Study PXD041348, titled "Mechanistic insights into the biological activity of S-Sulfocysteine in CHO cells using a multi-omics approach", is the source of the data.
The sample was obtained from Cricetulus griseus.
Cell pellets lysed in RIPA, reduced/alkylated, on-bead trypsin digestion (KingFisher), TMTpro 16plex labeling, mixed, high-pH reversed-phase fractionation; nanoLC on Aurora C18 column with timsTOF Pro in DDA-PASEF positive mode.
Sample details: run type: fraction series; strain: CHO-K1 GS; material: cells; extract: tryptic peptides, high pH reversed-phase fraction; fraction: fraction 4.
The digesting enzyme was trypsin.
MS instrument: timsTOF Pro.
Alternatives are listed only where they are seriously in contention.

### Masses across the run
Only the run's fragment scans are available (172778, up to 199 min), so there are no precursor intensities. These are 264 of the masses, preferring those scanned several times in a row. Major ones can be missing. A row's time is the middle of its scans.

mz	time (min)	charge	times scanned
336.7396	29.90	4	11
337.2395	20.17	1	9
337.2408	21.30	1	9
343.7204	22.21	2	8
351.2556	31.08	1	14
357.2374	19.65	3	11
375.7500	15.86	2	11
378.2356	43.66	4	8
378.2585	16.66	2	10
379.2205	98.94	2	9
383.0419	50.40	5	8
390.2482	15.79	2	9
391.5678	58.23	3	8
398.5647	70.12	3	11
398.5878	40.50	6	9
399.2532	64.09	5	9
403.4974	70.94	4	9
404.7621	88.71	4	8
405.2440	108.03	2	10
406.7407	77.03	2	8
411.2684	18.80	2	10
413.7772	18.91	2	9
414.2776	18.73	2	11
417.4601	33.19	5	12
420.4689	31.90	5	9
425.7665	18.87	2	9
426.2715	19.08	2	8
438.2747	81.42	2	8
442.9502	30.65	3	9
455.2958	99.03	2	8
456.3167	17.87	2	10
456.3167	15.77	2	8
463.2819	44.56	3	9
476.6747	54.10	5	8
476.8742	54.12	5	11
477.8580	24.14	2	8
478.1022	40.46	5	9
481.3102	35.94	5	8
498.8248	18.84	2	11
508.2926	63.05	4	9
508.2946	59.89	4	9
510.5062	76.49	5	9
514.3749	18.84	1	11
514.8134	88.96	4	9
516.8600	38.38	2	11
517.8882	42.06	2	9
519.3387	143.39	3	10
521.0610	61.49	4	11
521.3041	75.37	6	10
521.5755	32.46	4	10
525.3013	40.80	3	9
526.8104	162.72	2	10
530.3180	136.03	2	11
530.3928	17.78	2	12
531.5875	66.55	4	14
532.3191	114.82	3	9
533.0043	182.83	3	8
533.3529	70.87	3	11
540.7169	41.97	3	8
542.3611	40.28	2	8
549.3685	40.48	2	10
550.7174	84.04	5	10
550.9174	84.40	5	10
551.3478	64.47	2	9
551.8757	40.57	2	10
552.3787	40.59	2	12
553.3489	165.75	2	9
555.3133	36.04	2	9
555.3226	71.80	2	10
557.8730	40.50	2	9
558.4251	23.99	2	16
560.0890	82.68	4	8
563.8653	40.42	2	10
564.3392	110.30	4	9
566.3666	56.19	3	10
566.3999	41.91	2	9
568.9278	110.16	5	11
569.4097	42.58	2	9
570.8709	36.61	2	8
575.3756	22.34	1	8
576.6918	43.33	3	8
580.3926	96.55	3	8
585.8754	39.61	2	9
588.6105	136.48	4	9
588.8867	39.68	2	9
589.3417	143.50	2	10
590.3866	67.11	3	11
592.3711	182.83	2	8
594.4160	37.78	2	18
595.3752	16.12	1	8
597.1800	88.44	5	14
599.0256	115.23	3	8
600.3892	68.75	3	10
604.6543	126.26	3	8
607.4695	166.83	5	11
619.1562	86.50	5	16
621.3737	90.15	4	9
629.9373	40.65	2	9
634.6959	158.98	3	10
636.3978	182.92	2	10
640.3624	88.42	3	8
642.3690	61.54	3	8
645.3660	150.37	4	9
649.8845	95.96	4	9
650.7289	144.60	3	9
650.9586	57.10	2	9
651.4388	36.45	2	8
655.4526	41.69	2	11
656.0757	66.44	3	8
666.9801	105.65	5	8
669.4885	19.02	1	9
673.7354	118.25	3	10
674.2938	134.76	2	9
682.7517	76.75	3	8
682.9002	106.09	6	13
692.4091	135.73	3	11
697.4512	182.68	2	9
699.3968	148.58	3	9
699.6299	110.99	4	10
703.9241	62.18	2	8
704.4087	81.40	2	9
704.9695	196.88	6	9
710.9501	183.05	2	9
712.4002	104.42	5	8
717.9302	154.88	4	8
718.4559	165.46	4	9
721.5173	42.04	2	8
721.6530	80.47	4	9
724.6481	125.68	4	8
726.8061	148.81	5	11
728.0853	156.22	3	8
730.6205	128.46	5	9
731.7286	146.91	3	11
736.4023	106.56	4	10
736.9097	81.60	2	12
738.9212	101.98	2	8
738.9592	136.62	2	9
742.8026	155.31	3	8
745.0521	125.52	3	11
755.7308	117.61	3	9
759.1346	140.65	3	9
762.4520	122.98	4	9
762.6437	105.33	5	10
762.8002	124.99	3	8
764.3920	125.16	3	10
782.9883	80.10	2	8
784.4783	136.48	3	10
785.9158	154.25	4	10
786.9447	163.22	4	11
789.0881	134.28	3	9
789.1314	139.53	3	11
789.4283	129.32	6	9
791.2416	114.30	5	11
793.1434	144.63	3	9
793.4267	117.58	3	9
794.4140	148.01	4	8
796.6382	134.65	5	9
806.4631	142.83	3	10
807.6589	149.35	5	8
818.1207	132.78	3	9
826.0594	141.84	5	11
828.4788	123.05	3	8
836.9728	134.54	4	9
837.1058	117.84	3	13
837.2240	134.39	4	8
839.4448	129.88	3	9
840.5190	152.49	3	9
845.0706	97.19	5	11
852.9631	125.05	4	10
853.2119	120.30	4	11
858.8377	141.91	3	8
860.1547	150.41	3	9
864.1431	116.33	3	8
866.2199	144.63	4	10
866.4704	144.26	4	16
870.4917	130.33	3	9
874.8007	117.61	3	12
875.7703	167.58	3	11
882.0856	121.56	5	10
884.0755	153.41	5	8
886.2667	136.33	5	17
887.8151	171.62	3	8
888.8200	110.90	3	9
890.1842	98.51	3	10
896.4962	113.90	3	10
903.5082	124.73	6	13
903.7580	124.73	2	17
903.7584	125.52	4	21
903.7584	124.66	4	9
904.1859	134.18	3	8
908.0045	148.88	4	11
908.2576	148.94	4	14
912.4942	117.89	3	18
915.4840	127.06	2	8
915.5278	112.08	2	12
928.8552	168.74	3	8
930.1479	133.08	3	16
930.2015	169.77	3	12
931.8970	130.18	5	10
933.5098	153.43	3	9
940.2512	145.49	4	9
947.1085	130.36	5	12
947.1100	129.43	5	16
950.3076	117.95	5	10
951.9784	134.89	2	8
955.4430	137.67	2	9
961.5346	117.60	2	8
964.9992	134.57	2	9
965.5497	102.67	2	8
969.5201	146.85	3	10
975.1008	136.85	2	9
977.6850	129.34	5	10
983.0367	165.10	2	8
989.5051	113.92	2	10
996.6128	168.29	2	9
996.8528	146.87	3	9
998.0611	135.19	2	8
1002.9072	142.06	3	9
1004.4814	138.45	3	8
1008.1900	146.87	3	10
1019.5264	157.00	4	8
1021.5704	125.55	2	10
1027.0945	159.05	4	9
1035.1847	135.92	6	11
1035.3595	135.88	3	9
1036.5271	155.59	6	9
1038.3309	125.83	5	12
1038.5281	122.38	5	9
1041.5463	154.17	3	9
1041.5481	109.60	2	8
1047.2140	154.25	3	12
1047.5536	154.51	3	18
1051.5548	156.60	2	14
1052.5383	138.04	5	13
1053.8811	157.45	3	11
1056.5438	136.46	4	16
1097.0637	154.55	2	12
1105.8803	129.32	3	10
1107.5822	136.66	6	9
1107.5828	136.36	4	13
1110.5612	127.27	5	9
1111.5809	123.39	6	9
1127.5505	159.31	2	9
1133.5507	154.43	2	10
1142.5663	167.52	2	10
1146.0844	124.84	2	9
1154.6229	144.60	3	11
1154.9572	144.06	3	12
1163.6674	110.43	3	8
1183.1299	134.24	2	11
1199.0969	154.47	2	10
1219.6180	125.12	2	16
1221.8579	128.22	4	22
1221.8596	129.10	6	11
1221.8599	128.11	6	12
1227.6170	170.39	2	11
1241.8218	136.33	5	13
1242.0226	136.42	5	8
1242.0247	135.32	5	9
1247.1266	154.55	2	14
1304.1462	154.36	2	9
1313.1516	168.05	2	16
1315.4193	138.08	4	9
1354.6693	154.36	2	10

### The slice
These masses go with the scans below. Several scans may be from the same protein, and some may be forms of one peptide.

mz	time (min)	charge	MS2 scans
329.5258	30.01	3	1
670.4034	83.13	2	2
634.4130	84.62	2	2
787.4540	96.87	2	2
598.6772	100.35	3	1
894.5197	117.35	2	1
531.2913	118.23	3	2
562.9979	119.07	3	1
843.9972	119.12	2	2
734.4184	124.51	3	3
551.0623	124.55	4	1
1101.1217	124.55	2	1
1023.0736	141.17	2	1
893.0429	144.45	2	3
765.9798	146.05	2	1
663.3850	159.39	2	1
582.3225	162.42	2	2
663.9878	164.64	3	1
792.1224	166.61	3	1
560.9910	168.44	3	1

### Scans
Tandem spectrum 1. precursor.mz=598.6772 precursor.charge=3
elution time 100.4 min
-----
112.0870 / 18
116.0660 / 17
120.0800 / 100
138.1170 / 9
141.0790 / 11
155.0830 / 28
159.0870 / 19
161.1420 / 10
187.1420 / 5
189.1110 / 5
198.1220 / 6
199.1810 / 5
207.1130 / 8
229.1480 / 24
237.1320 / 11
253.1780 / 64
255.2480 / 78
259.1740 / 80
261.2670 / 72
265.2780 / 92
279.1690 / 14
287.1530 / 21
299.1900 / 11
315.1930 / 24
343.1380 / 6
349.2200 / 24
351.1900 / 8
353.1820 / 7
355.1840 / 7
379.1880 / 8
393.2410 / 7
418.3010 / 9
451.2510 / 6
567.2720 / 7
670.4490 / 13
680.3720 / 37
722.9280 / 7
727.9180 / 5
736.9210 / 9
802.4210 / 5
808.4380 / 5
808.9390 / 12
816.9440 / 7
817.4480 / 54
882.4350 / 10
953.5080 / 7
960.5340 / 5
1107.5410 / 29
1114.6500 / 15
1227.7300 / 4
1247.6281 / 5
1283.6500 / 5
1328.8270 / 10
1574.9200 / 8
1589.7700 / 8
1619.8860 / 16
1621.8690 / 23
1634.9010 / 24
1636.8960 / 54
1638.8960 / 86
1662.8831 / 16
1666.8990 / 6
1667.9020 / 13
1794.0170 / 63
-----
Best hit: (tmtpro)-LLRPGASDLTGSFR
Confidence in the match: likely
Fragment assignments:
ion	m/z
imm. F	120.0800
prec	1794.0170
y6	680.3720
y11	1107.5410
imm. R-NH3	112.0870
b13	1619.8860
b8	1114.6500
b3-NH3	670.4490
y8	882.4350
b1	418.3010
b12++	736.9210
b12-H2O++	727.9180
b9	1227.7300

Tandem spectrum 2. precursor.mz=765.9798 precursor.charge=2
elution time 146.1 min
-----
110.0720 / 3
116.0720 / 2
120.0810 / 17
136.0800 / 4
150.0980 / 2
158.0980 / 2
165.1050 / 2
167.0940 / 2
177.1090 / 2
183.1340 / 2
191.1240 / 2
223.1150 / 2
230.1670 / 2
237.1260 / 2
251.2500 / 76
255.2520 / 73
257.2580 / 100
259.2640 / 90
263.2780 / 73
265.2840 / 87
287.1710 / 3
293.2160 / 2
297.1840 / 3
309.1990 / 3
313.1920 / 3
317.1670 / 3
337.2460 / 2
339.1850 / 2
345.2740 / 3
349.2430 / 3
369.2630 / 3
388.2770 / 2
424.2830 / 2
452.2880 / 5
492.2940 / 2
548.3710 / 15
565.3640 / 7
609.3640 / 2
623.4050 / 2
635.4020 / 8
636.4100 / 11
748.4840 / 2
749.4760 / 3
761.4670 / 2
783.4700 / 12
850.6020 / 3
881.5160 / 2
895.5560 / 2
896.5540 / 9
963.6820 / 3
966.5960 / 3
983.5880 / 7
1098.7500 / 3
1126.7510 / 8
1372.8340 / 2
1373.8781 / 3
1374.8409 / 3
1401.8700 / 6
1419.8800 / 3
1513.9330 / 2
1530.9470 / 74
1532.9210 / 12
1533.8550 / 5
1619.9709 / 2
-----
Best hit: (tmtpro)-FIAFLSPK(tmtpro)
Confidence in the match: likely
Fragment assignments:
ion	m/z
prec	1530.9470
imm. F	120.0810
y2	548.3710
b4	783.4700
b3	636.4100
b5	896.5540
y3	635.4020
b2	565.3640
b6	983.5880
b1	452.2880
y6	966.5960
a1	424.2830
y5	895.5560
y4	748.4840

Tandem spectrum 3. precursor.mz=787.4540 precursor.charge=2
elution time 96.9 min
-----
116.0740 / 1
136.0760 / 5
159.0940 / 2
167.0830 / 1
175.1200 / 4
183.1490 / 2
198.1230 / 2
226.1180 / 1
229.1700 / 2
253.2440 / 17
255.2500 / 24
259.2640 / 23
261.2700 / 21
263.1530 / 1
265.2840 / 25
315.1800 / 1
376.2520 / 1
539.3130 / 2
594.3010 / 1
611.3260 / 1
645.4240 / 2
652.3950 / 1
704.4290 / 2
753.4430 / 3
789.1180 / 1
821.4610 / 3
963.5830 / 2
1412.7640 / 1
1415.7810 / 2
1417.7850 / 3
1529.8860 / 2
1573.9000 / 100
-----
Best hit: (tmtpro)-AYLTPLPQPNR
Confidence in the match: probable
Fragment assignments:
ion	m/z
prec	1573.9000
imm. Y	136.0760
y1	175.1200
b4	753.4430
y7	821.4610
b6	963.5830
b2	539.3130
y5	611.3260
b3	652.3950
b1	376.2520
y5-NH3	594.3010

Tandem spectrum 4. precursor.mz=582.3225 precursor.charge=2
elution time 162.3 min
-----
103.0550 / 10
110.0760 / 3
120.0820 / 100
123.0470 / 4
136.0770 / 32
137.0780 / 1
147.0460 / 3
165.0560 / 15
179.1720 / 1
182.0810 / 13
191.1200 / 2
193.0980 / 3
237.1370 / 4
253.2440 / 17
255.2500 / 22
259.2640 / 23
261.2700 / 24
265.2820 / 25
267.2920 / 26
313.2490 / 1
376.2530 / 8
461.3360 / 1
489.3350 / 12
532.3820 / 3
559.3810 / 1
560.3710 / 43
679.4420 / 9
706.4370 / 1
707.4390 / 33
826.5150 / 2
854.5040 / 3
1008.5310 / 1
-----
Best hit: (tmtpro)-ALAFFAGY
Confidence in the match: confident
Fragment assignments:
ion	m/z
imm. F	120.0820
b3	560.3710
b4	707.4390
imm. Y	136.0770
y1	182.0810
b2	489.3350
a4	679.4420
b1	376.2530
b5	854.5040
a3	532.3820
a5	826.5150
a2	461.3360

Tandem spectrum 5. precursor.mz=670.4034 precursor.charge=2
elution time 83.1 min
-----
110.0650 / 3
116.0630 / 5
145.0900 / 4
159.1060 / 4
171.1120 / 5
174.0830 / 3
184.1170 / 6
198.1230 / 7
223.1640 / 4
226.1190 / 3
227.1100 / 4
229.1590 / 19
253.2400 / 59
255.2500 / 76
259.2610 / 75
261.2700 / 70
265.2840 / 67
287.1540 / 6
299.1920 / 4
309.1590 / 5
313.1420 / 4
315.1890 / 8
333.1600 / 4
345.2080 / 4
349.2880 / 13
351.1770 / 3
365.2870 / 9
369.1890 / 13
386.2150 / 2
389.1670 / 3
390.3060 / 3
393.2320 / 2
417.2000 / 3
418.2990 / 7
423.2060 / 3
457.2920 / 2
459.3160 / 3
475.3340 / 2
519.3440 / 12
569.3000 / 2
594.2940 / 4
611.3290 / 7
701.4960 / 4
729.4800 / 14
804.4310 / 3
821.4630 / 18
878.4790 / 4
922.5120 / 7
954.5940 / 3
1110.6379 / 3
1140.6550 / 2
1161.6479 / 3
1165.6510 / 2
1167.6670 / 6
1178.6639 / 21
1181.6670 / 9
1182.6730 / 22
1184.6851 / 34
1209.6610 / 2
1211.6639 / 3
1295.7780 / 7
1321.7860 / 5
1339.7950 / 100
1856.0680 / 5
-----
Against scan 3, the neutral mass is about 234.10 Da lighter. The peaks in common include that scan's y5 and y7. Moved by the same mass: that scan's b3 to 418.2990 (b1 here), b4 to 519.3440 (b2 here), b6 to 729.4800 (b4 here).
Best hit: (tmtpro)-LTPLPQPNR
Confidence in the match: possible
Fragment assignments:
ion	m/z
prec	1339.7950
y7	821.4630
b4	729.4800
y3-NH3	369.1890
b2	519.3440
y8	922.5120
y5	611.3290
b1	418.2990
y5-NH3	594.2940
y7-NH3	804.4310
b6	954.5940
a1	390.3060
y3	386.2150

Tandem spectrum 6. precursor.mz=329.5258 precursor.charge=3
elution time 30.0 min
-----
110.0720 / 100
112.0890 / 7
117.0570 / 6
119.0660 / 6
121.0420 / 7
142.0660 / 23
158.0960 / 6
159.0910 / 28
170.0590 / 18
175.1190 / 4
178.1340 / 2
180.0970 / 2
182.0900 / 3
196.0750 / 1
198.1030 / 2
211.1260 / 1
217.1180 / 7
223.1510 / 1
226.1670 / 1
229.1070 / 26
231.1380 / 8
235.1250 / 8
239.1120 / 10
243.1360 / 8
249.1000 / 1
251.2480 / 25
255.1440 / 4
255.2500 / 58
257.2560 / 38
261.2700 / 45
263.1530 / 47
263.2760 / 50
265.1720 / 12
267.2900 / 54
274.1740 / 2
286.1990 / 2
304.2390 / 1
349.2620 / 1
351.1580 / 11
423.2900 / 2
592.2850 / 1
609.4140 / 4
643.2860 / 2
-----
Best hit: no confident match

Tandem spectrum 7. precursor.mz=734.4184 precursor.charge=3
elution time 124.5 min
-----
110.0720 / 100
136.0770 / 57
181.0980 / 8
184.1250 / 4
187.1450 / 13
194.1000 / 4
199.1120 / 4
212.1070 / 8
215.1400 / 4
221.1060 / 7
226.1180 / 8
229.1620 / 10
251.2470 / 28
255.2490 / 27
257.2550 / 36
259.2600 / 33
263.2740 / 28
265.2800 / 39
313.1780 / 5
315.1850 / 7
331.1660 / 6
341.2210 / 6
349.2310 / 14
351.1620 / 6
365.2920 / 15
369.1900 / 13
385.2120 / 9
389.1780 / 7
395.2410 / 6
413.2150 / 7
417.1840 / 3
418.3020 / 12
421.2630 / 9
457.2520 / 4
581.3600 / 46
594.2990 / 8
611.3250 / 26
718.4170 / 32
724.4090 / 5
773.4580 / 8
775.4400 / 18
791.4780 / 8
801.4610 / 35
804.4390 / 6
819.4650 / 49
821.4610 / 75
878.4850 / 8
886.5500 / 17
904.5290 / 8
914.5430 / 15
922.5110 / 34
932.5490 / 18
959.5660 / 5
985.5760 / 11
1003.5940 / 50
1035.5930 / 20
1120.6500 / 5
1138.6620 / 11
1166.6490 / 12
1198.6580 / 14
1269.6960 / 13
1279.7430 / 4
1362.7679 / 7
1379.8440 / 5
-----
Relative to scan 3, the neutral mass is about 627.34 Da heavier. Shared peaks include that scan's y5 and y7. Moved by the same mass: that scan's b1 to 1003.5940 (b6 here), b2 to 1166.6490 (b7 here), b3 to 1279.7430 (b8 here).
Best hit: (tmtpro)-IYHTIAYLTPLPQPNR
Confidence in the match: confident
Fragment assignments:
ion	m/z
imm. H	110.0720
y7	821.4610
imm. Y	136.0770
b6	1003.5940
b4	819.4650
b2	581.3600
b4-H2O	801.4610
y8	922.5110
b3	718.4170
y5	611.3250
y9	1035.5930
b5	932.5490
b5-H2O	914.5430
y10	1198.6580
y3-NH3	369.1900
internal-TI-CO	187.1450
y11	1269.6960
b7	1166.6490
b1	418.3020
a7	1138.6620
b6-H2O	985.5760
a4	791.4780
y5-NH3	594.2990
internal-PQ	226.1180
b9-H2O	1362.7679
y7-NH3	804.4390
y6	724.4090
internal-TI	215.1400
b8	1279.7430

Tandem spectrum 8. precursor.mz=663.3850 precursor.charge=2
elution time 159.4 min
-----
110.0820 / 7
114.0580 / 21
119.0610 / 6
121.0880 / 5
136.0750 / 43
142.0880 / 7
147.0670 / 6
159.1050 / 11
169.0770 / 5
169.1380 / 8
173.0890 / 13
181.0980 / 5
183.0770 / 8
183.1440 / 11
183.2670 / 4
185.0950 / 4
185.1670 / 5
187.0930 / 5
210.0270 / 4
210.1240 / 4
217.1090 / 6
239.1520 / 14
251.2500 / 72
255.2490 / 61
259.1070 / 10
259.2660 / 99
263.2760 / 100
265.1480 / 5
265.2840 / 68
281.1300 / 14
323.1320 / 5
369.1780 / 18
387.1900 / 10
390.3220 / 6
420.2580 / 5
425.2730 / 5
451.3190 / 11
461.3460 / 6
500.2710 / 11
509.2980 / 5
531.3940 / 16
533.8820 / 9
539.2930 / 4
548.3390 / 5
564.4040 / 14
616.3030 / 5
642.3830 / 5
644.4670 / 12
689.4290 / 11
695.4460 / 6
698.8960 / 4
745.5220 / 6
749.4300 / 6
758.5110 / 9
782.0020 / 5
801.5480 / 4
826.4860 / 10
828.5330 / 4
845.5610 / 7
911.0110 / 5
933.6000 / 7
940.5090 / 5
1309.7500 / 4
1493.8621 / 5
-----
Best hit: (ac)-ASSVLMMIK(tmtpro)
Confidence in the match: likely
Fragment assignments:
ion	m/z
b4-H2O	369.1780
y2	564.4040
b5	500.2710
y1	451.3190
b4	387.1900
y4	826.4860
b2-H2O	183.0770
y3	695.4460

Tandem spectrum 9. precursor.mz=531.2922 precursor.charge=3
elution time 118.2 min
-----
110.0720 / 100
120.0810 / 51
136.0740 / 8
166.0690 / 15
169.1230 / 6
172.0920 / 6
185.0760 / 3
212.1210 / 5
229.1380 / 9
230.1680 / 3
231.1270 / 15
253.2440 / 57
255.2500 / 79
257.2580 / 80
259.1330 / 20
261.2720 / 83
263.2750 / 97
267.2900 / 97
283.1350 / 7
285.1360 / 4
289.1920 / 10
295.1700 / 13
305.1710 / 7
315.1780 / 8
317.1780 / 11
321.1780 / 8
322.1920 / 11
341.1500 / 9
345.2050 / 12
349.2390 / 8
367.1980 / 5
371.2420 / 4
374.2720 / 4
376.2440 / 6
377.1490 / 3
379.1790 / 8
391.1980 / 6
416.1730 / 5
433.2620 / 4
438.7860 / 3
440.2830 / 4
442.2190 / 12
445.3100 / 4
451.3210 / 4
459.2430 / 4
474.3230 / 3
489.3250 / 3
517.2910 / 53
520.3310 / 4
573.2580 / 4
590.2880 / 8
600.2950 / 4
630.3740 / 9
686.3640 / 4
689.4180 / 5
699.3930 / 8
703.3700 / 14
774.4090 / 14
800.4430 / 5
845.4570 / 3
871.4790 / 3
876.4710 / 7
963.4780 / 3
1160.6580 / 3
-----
Best hit: (tmtpro)-PDLSTALMHFR
Confidence in the match: confident
Fragment assignments:
ion	m/z
imm. H	110.0720
b2	517.2910
imm. F	120.0810
y6	774.4090
y5	703.3700
y3-NH3	442.2190
y2	322.1920
b3	630.3740
b4-H2O	699.3930
y4	590.2880
b5-H2O	800.4430
internal-MHF	416.1730
a1	374.2720
y4-NH3	573.2580
y3	459.2430
b6-H2O	871.4790

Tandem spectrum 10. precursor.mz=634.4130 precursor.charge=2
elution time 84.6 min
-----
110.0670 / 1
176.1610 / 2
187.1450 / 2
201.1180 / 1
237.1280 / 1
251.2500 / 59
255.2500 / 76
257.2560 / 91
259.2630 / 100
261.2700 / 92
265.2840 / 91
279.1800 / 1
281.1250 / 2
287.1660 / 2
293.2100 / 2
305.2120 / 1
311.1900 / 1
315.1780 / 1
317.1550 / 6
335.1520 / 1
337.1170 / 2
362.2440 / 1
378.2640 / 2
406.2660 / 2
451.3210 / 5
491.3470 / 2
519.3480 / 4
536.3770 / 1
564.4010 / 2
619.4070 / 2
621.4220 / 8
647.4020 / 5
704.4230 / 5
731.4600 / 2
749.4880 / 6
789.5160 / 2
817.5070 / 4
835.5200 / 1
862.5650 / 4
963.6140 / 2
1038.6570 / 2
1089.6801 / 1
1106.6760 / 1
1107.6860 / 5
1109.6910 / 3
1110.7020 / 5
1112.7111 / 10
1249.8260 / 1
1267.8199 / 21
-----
Best hit: (tmtpro)-TLGGALK(tmtpro)
Confidence in the match: likely
Also possible: (tmtpro)-TLGAGLK(tmtpro) - unlikely
Fragment assignments under the best match:
ion	m/z
prec	1267.8199
y5	749.4880
b5	704.4230
y1	451.3210
b6	817.5070
y6	862.5650
b2	519.3480
a6	789.5160
a2	491.3470
b1	406.2660
y2	564.4010
a1	378.2640
intact tag	305.2120

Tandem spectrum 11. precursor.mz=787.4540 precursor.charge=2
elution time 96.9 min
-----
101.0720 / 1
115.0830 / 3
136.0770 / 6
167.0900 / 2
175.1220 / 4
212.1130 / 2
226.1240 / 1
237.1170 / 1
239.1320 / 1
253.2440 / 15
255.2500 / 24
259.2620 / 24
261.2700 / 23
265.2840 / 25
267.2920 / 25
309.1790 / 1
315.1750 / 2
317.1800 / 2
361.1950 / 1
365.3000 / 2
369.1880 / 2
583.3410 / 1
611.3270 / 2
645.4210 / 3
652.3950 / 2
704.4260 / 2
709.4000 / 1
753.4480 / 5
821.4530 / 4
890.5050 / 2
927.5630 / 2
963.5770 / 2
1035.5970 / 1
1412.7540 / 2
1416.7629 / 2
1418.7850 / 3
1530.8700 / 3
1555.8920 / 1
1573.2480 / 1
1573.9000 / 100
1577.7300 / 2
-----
The same precursor as scan 3 and at about the same time. Recurring here: scan 3's b3, b4, b6, y1, y5 and y7.
Best hit: (tmtpro)-AYLTPLPQPNR
Confidence in the match: likely
Fragment assignments:
ion	m/z
prec	1573.9000
imm. Y	136.0770
b4	753.4480
y7	821.4530
y1	175.1220
b3	652.3950
y3-NH3	369.1880
b6	963.5770
y5	611.3270
imm. Q	101.0720
y9	1035.5970

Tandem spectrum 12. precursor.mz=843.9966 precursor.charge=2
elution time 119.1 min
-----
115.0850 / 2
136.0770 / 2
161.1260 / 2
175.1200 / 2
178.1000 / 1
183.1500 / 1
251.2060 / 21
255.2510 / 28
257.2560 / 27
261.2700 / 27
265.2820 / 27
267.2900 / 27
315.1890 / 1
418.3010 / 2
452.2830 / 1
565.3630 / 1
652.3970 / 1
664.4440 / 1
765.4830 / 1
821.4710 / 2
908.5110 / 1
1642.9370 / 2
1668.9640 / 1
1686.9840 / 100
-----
Relative to scan 3, this peptide measures about 113.09 Da heavier. Shared peaks include scan 3's y1 and y7. Shifted by that mass: that scan's b2 to 652.3970 (b3 here), b3 to 765.4830 (b4 here).
Best hit: (tmtpro)-IAYLTPLPQPNR
Confidence in the match: probable
Fragment assignments:
ion	m/z
b1	418.3010
y7	821.4710
imm. Y	136.0770
y1	175.1200
b3	652.3970
b4	765.4830

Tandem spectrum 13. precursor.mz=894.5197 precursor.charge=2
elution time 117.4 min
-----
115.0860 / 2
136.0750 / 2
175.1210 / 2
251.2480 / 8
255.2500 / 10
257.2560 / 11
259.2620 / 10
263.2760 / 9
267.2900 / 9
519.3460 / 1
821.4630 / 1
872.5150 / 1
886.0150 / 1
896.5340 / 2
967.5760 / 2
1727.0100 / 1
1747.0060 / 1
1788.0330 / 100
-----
Compared with scan 12, this peptide measures about 101.05 Da heavier. Recurring here: that scan's y1 and y7. Shifted by that mass: scan 12's b1 to 519.3460 (b2 here).
Best hit: (tmtpro)-TIAYLTPLPQPNR
Confidence in the match: probable
Fragment assignments:
ion	m/z
prec	1788.0330
imm. Y	136.0750
b6	967.5760
y1	175.1210
y7	821.4630
prec-NH3++	886.0150
b2	519.3460

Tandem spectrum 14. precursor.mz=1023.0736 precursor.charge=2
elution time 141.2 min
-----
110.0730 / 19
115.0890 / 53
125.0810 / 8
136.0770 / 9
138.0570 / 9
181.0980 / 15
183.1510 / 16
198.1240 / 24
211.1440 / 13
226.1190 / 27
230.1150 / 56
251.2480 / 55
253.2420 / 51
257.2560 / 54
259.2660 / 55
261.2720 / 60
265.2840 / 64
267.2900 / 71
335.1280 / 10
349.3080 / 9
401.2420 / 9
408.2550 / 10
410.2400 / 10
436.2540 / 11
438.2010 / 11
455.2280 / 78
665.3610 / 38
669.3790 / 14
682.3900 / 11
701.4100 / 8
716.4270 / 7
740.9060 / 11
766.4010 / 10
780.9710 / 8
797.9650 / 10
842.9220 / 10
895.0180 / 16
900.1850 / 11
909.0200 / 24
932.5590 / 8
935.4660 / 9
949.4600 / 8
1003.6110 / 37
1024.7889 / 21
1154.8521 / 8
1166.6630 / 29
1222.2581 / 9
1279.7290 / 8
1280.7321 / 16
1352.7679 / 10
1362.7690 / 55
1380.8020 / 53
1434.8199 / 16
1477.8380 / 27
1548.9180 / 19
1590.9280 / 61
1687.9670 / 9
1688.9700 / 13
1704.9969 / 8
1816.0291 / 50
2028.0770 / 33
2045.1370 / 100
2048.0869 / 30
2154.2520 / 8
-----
Compared with scan 7, the neutral mass is about 156.10 Da lighter. Recurring here: that scan's b5, b7 and b8. Shifted by that mass: scan 7's y5 to 455.2280 (y4 here), y7 to 665.3610 (y6 here), y8 to 766.4010 (y7 here).
Best hit: (tmtpro)-IYHTIAYLTPLPQPN
Confidence in the match: confident
Fragment assignments:
ion	m/z
prec	2045.1370
y4	455.2280
b11	1590.9280
y2	230.1150
b9-H2O	1362.7690
b9	1380.8020
b13	1816.0291
y6	665.3610
b7	1166.6630
b10	1477.8380
imm. H	110.0730
b12 isotope	1688.9700
internal-PLPQ	436.2540
y4-NH3	438.2010
y7	766.4010
b12	1687.9670
imm. Y	136.0770
b8	1279.7290
b5	932.5590

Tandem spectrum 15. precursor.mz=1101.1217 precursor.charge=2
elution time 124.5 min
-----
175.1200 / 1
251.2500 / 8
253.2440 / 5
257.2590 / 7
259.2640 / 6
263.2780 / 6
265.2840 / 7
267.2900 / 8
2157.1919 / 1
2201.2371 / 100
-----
Best hit: (tmtpro)-IYHTIAYLTPLPQPNR
Confidence in the match: possible
Fragment assignments:
ion	m/z
prec	2201.2371
y1	175.1200

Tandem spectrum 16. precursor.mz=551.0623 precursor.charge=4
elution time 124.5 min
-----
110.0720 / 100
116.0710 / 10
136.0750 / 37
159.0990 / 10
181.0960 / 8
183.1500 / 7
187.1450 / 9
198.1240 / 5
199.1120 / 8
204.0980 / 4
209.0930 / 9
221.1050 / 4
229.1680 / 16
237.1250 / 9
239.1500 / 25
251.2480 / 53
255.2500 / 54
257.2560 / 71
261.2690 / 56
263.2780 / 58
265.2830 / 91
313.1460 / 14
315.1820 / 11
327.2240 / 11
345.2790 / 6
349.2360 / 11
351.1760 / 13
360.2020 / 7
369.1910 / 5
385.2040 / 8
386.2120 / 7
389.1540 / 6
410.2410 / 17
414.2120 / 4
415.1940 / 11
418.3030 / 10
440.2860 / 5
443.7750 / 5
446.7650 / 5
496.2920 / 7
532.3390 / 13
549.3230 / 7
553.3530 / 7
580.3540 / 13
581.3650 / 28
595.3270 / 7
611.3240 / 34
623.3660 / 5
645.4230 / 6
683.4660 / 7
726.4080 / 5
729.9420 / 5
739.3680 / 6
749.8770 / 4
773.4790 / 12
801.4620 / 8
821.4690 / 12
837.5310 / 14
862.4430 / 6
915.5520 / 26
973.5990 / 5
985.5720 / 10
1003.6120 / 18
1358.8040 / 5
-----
The same neutral mass as scan 7, at another charge and at about the same time. Recurring here: that scan's b1, b2, b6, y5 and y7.
Best hit: (tmtpro)-IYHTIAYLTPLPQPNR
Confidence in the match: probable
Fragment assignments:
ion	m/z
imm. H	110.0720
imm. Y	136.0750
y5	611.3240
b2	581.3650
b6	1003.6120
b4++	410.2410
y7	821.4690
b1	418.3030
b6-H2O	985.5720
b4-H2O	801.4620
y3	386.2120
y15+++	595.3270
y3-NH3	369.1910

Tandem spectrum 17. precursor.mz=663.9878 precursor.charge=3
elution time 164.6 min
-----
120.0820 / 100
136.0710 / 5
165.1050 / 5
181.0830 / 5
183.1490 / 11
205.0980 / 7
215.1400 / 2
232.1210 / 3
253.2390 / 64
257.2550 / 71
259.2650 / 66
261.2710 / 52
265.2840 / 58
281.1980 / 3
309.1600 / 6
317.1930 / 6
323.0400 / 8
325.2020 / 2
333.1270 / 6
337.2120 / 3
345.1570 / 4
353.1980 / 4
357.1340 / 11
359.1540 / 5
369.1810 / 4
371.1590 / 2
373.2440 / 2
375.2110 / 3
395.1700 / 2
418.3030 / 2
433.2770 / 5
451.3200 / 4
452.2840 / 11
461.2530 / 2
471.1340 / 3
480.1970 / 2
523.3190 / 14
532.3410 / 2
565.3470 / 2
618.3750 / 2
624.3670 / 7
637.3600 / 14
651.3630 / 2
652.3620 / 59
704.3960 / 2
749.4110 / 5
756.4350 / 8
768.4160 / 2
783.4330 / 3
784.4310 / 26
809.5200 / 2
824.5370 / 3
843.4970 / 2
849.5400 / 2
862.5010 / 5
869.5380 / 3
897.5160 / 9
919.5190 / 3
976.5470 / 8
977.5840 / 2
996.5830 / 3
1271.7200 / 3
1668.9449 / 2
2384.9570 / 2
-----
Best hit: (tmtpro)-FAEPIGGFQC(cam)VFPGC(cam)
Confidence in the match: confident
Fragment assignments:
ion	m/z
imm. F	120.0820
b3	652.3620
b2	523.3190
b1	452.2840
b7	976.5470
a3	624.3670
y3	333.1270
b5	862.5010
b4	749.4110
b6	919.5190
y4	480.1970

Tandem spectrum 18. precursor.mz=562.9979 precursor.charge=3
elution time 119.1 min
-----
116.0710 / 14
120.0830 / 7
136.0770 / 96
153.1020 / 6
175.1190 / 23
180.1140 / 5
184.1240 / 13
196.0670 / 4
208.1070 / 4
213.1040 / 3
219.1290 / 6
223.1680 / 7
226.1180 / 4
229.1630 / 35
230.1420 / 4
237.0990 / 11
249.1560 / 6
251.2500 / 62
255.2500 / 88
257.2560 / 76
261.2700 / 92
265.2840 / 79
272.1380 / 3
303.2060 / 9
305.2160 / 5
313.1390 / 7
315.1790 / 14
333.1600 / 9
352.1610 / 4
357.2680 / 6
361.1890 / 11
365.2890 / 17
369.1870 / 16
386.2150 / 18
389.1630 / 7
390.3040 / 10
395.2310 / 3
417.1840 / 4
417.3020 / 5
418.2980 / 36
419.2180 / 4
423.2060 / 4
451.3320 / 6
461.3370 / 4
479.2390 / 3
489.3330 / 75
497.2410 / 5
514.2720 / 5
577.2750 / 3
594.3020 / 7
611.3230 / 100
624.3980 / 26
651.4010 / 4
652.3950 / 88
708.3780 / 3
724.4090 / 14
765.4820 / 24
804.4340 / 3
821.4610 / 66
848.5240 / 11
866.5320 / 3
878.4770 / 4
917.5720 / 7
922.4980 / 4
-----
The same neutral mass as scan 12, at another charge and at about the same time. Recurring here: scan 12's b1, b3, b4, y1 and y7.
Best hit: (tmtpro)-IAYLTPLPQPNR
Confidence in the match: confident
Fragment assignments:
ion	m/z
y5	611.3230
imm. Y	136.0770
b3	652.3950
b2	489.3330
y7	821.4610
b1	418.2980
a3	624.3980
b4	765.4820
y1	175.1190
y3	386.2150
y3-NH3	369.1870
y6	724.4090
b5-H2O	848.5240
a1	390.3040
y5-NH3	594.3020
intact tag	305.2160
y4	514.2720
y4-NH3	497.2410
internal-PQ	226.1180
y8	922.4980
a2	461.3370
b5	866.5320
y7-NH3	804.4340
y2-NH3	272.1380

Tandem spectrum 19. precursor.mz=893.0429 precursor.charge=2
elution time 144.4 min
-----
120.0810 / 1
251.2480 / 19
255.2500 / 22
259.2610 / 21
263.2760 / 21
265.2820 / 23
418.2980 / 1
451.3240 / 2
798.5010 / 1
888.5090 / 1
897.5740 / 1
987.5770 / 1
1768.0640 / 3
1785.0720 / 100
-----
Best hit: (tmtpro)-LGGNEIVSFLK(tmtpro)
Confidence in the match: probable
Fragment assignments:
ion	m/z
prec	1785.0720
y1	451.3240
b6	888.5090
y4	798.5010
imm. F	120.0810
b7	987.5770
b1	418.2980
y5	897.5740

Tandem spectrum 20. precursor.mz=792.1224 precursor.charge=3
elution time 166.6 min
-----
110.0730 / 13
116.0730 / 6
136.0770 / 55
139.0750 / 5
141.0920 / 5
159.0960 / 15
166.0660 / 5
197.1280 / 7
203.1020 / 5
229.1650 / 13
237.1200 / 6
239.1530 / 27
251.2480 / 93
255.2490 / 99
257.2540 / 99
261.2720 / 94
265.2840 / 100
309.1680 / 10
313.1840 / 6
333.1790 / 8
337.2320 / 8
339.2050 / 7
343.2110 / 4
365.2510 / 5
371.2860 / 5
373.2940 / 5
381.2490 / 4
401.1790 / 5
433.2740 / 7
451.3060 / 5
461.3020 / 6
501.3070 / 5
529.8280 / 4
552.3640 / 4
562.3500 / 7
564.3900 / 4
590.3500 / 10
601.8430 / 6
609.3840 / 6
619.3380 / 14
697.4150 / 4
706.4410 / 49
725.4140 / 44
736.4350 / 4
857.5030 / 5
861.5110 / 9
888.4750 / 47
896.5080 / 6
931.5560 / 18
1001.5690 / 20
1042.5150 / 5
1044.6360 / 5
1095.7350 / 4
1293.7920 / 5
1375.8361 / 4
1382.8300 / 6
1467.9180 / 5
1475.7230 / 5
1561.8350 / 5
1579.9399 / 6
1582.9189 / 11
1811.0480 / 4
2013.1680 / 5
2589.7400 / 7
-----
Best hit: (tmtpro)-GSLYYLLSELPQPGTK(tmtpro)
Confidence in the match: confident
Fragment assignments:
ion	m/z
imm. Y	136.0770
y4	706.4410
b5	888.4750
b4	725.4140
b6	1001.5690
y6	931.5560
b3	562.3500
internal-LPQ	339.2050
y3	609.3840
y7	1044.6360
a4	697.4150
y2	552.3640

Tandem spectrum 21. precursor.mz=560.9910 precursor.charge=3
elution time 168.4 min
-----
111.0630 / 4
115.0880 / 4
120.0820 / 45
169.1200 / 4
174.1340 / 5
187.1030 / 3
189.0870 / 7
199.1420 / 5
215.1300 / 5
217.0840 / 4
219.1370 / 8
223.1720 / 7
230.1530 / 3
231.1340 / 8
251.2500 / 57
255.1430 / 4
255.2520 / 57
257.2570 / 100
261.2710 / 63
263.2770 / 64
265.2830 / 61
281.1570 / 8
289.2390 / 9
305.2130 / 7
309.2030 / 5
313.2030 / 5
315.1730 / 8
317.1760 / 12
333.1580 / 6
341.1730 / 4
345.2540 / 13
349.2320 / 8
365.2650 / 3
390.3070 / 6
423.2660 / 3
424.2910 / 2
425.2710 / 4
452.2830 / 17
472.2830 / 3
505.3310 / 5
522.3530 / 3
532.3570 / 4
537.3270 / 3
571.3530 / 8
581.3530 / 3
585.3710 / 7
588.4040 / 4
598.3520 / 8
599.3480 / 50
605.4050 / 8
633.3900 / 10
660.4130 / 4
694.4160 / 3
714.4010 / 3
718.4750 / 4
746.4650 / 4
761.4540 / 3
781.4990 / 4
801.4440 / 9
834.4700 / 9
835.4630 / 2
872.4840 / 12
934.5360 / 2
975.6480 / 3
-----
Best hit: (tmtpro)-FFPLASELLSPR
Confidence in the match: confident
Fragment assignments:
ion	m/z
b2	599.3480
imm. F	120.0820
b1	452.2830
y8	872.4840
y7	801.4440
a2	571.3530
y5	585.3710
intact tag	305.2130
y2-NH3	255.1430
y6	714.4010
y4	472.2830
a1	424.2910

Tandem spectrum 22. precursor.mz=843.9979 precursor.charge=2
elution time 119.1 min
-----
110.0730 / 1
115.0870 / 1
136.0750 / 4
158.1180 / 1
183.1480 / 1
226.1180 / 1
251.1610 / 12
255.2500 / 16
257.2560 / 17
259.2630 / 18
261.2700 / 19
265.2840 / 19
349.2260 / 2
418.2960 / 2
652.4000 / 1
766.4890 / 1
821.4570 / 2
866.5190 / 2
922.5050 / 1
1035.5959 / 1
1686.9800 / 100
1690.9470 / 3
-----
Same precursor as scan 12 and at about the same time. The peaks in common include that scan's b1, b3 and y7.
Best hit: (tmtpro)-IAYLTPLPQPNR
Confidence in the match: probable
Fragment assignments:
ion	m/z
prec	1686.9800
imm. Y	136.0750
y7	821.4570
b5	866.5190
b1	418.2960
b3	652.4000
y9	1035.5959
y8	922.5050

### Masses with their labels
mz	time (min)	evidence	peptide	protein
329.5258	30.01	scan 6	not assigned	-
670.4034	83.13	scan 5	(tmtpro)-LTPLPQPNR (uncertain)	Microsomal glutathione S-transferase 1 (A0A061HWY0), if the peptide is right
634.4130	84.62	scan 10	(tmtpro)-TLGGALK(tmtpro) (uncertain)	Protein-glucosylgalactosylhydroxylysine glucosidase (A0A061IDM2), if the peptide is right
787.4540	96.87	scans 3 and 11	(tmtpro)-AYLTPLPQPNR	Microsomal glutathione S-transferase 1 (A0A061HWY0)
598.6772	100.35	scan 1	(tmtpro)-LLRPGASDLTGSFR (uncertain)	DPM1, if the peptide is right
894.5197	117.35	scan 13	(tmtpro)-TIAYLTPLPQPNR	Microsomal glutathione S-transferase 1 (A0A061HWY0)
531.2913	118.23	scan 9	(tmtpro)-PDLSTALMHFR	Microsomal glutathione S-transferase 1 (A0A061HWY0)
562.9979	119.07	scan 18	(tmtpro)-IAYLTPLPQPNR	Microsomal glutathione S-transferase 1 (A0A061HWY0)
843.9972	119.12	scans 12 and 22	(tmtpro)-IAYLTPLPQPNR	Microsomal glutathione S-transferase 1 (A0A061HWY0)
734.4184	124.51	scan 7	(tmtpro)-IYHTIAYLTPLPQPNR	Microsomal glutathione S-transferase 1 (A0A061HWY0)
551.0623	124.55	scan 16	(tmtpro)-IYHTIAYLTPLPQPNR	Microsomal glutathione S-transferase 1 (A0A061HWY0)
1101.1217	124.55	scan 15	(tmtpro)-IYHTIAYLTPLPQPNR (uncertain)	Microsomal glutathione S-transferase 1 (A0A061HWY0), if the peptide is right
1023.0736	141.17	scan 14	(tmtpro)-IYHTIAYLTPLPQPN	Microsomal glutathione S-transferase 1 (A0A061HWY0)
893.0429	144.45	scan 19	(tmtpro)-LGGNEIVSFLK(tmtpro)	DPM1
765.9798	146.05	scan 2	(tmtpro)-FIAFLSPK(tmtpro) (uncertain)	Rer1, if the peptide is right
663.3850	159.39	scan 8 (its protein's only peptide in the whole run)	(ac)-ASSVLMMIK(tmtpro) (uncertain)	Tripartite motif-containing protein 30-like isoform 1 (A0A061I712), if the peptide is right (rests on one peptide)
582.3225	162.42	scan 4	(tmtpro)-ALAFFAGY	Microsomal glutathione S-transferase 1 (A0A061HWY0)
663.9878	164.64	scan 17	(tmtpro)-FAEPIGGFQC(cam)VFPGC(cam)	Protein phosphatase methylesterase 1 (A0A8C2LK96)
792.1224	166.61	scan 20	(tmtpro)-GSLYYLLSELPQPGTK(tmtpro)	Protein-glucosylgalactosylhydroxylysine glucosidase (A0A061IDM2)
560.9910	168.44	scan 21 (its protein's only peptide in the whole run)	(tmtpro)-FFPLASELLSPR	N6amt1 (rests on one peptide)

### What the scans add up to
- Scans 3, 4, 7, 9, 12, 13, 14, 16, 18 and 22: 7 peptides of Microsomal glutathione S-transferase 1 (H671_8g19410, A0A061HWY0). These scans cover residues 189-199 and 206-229 of its 246 residues. Scans 5, 11 and 15 may belong here too.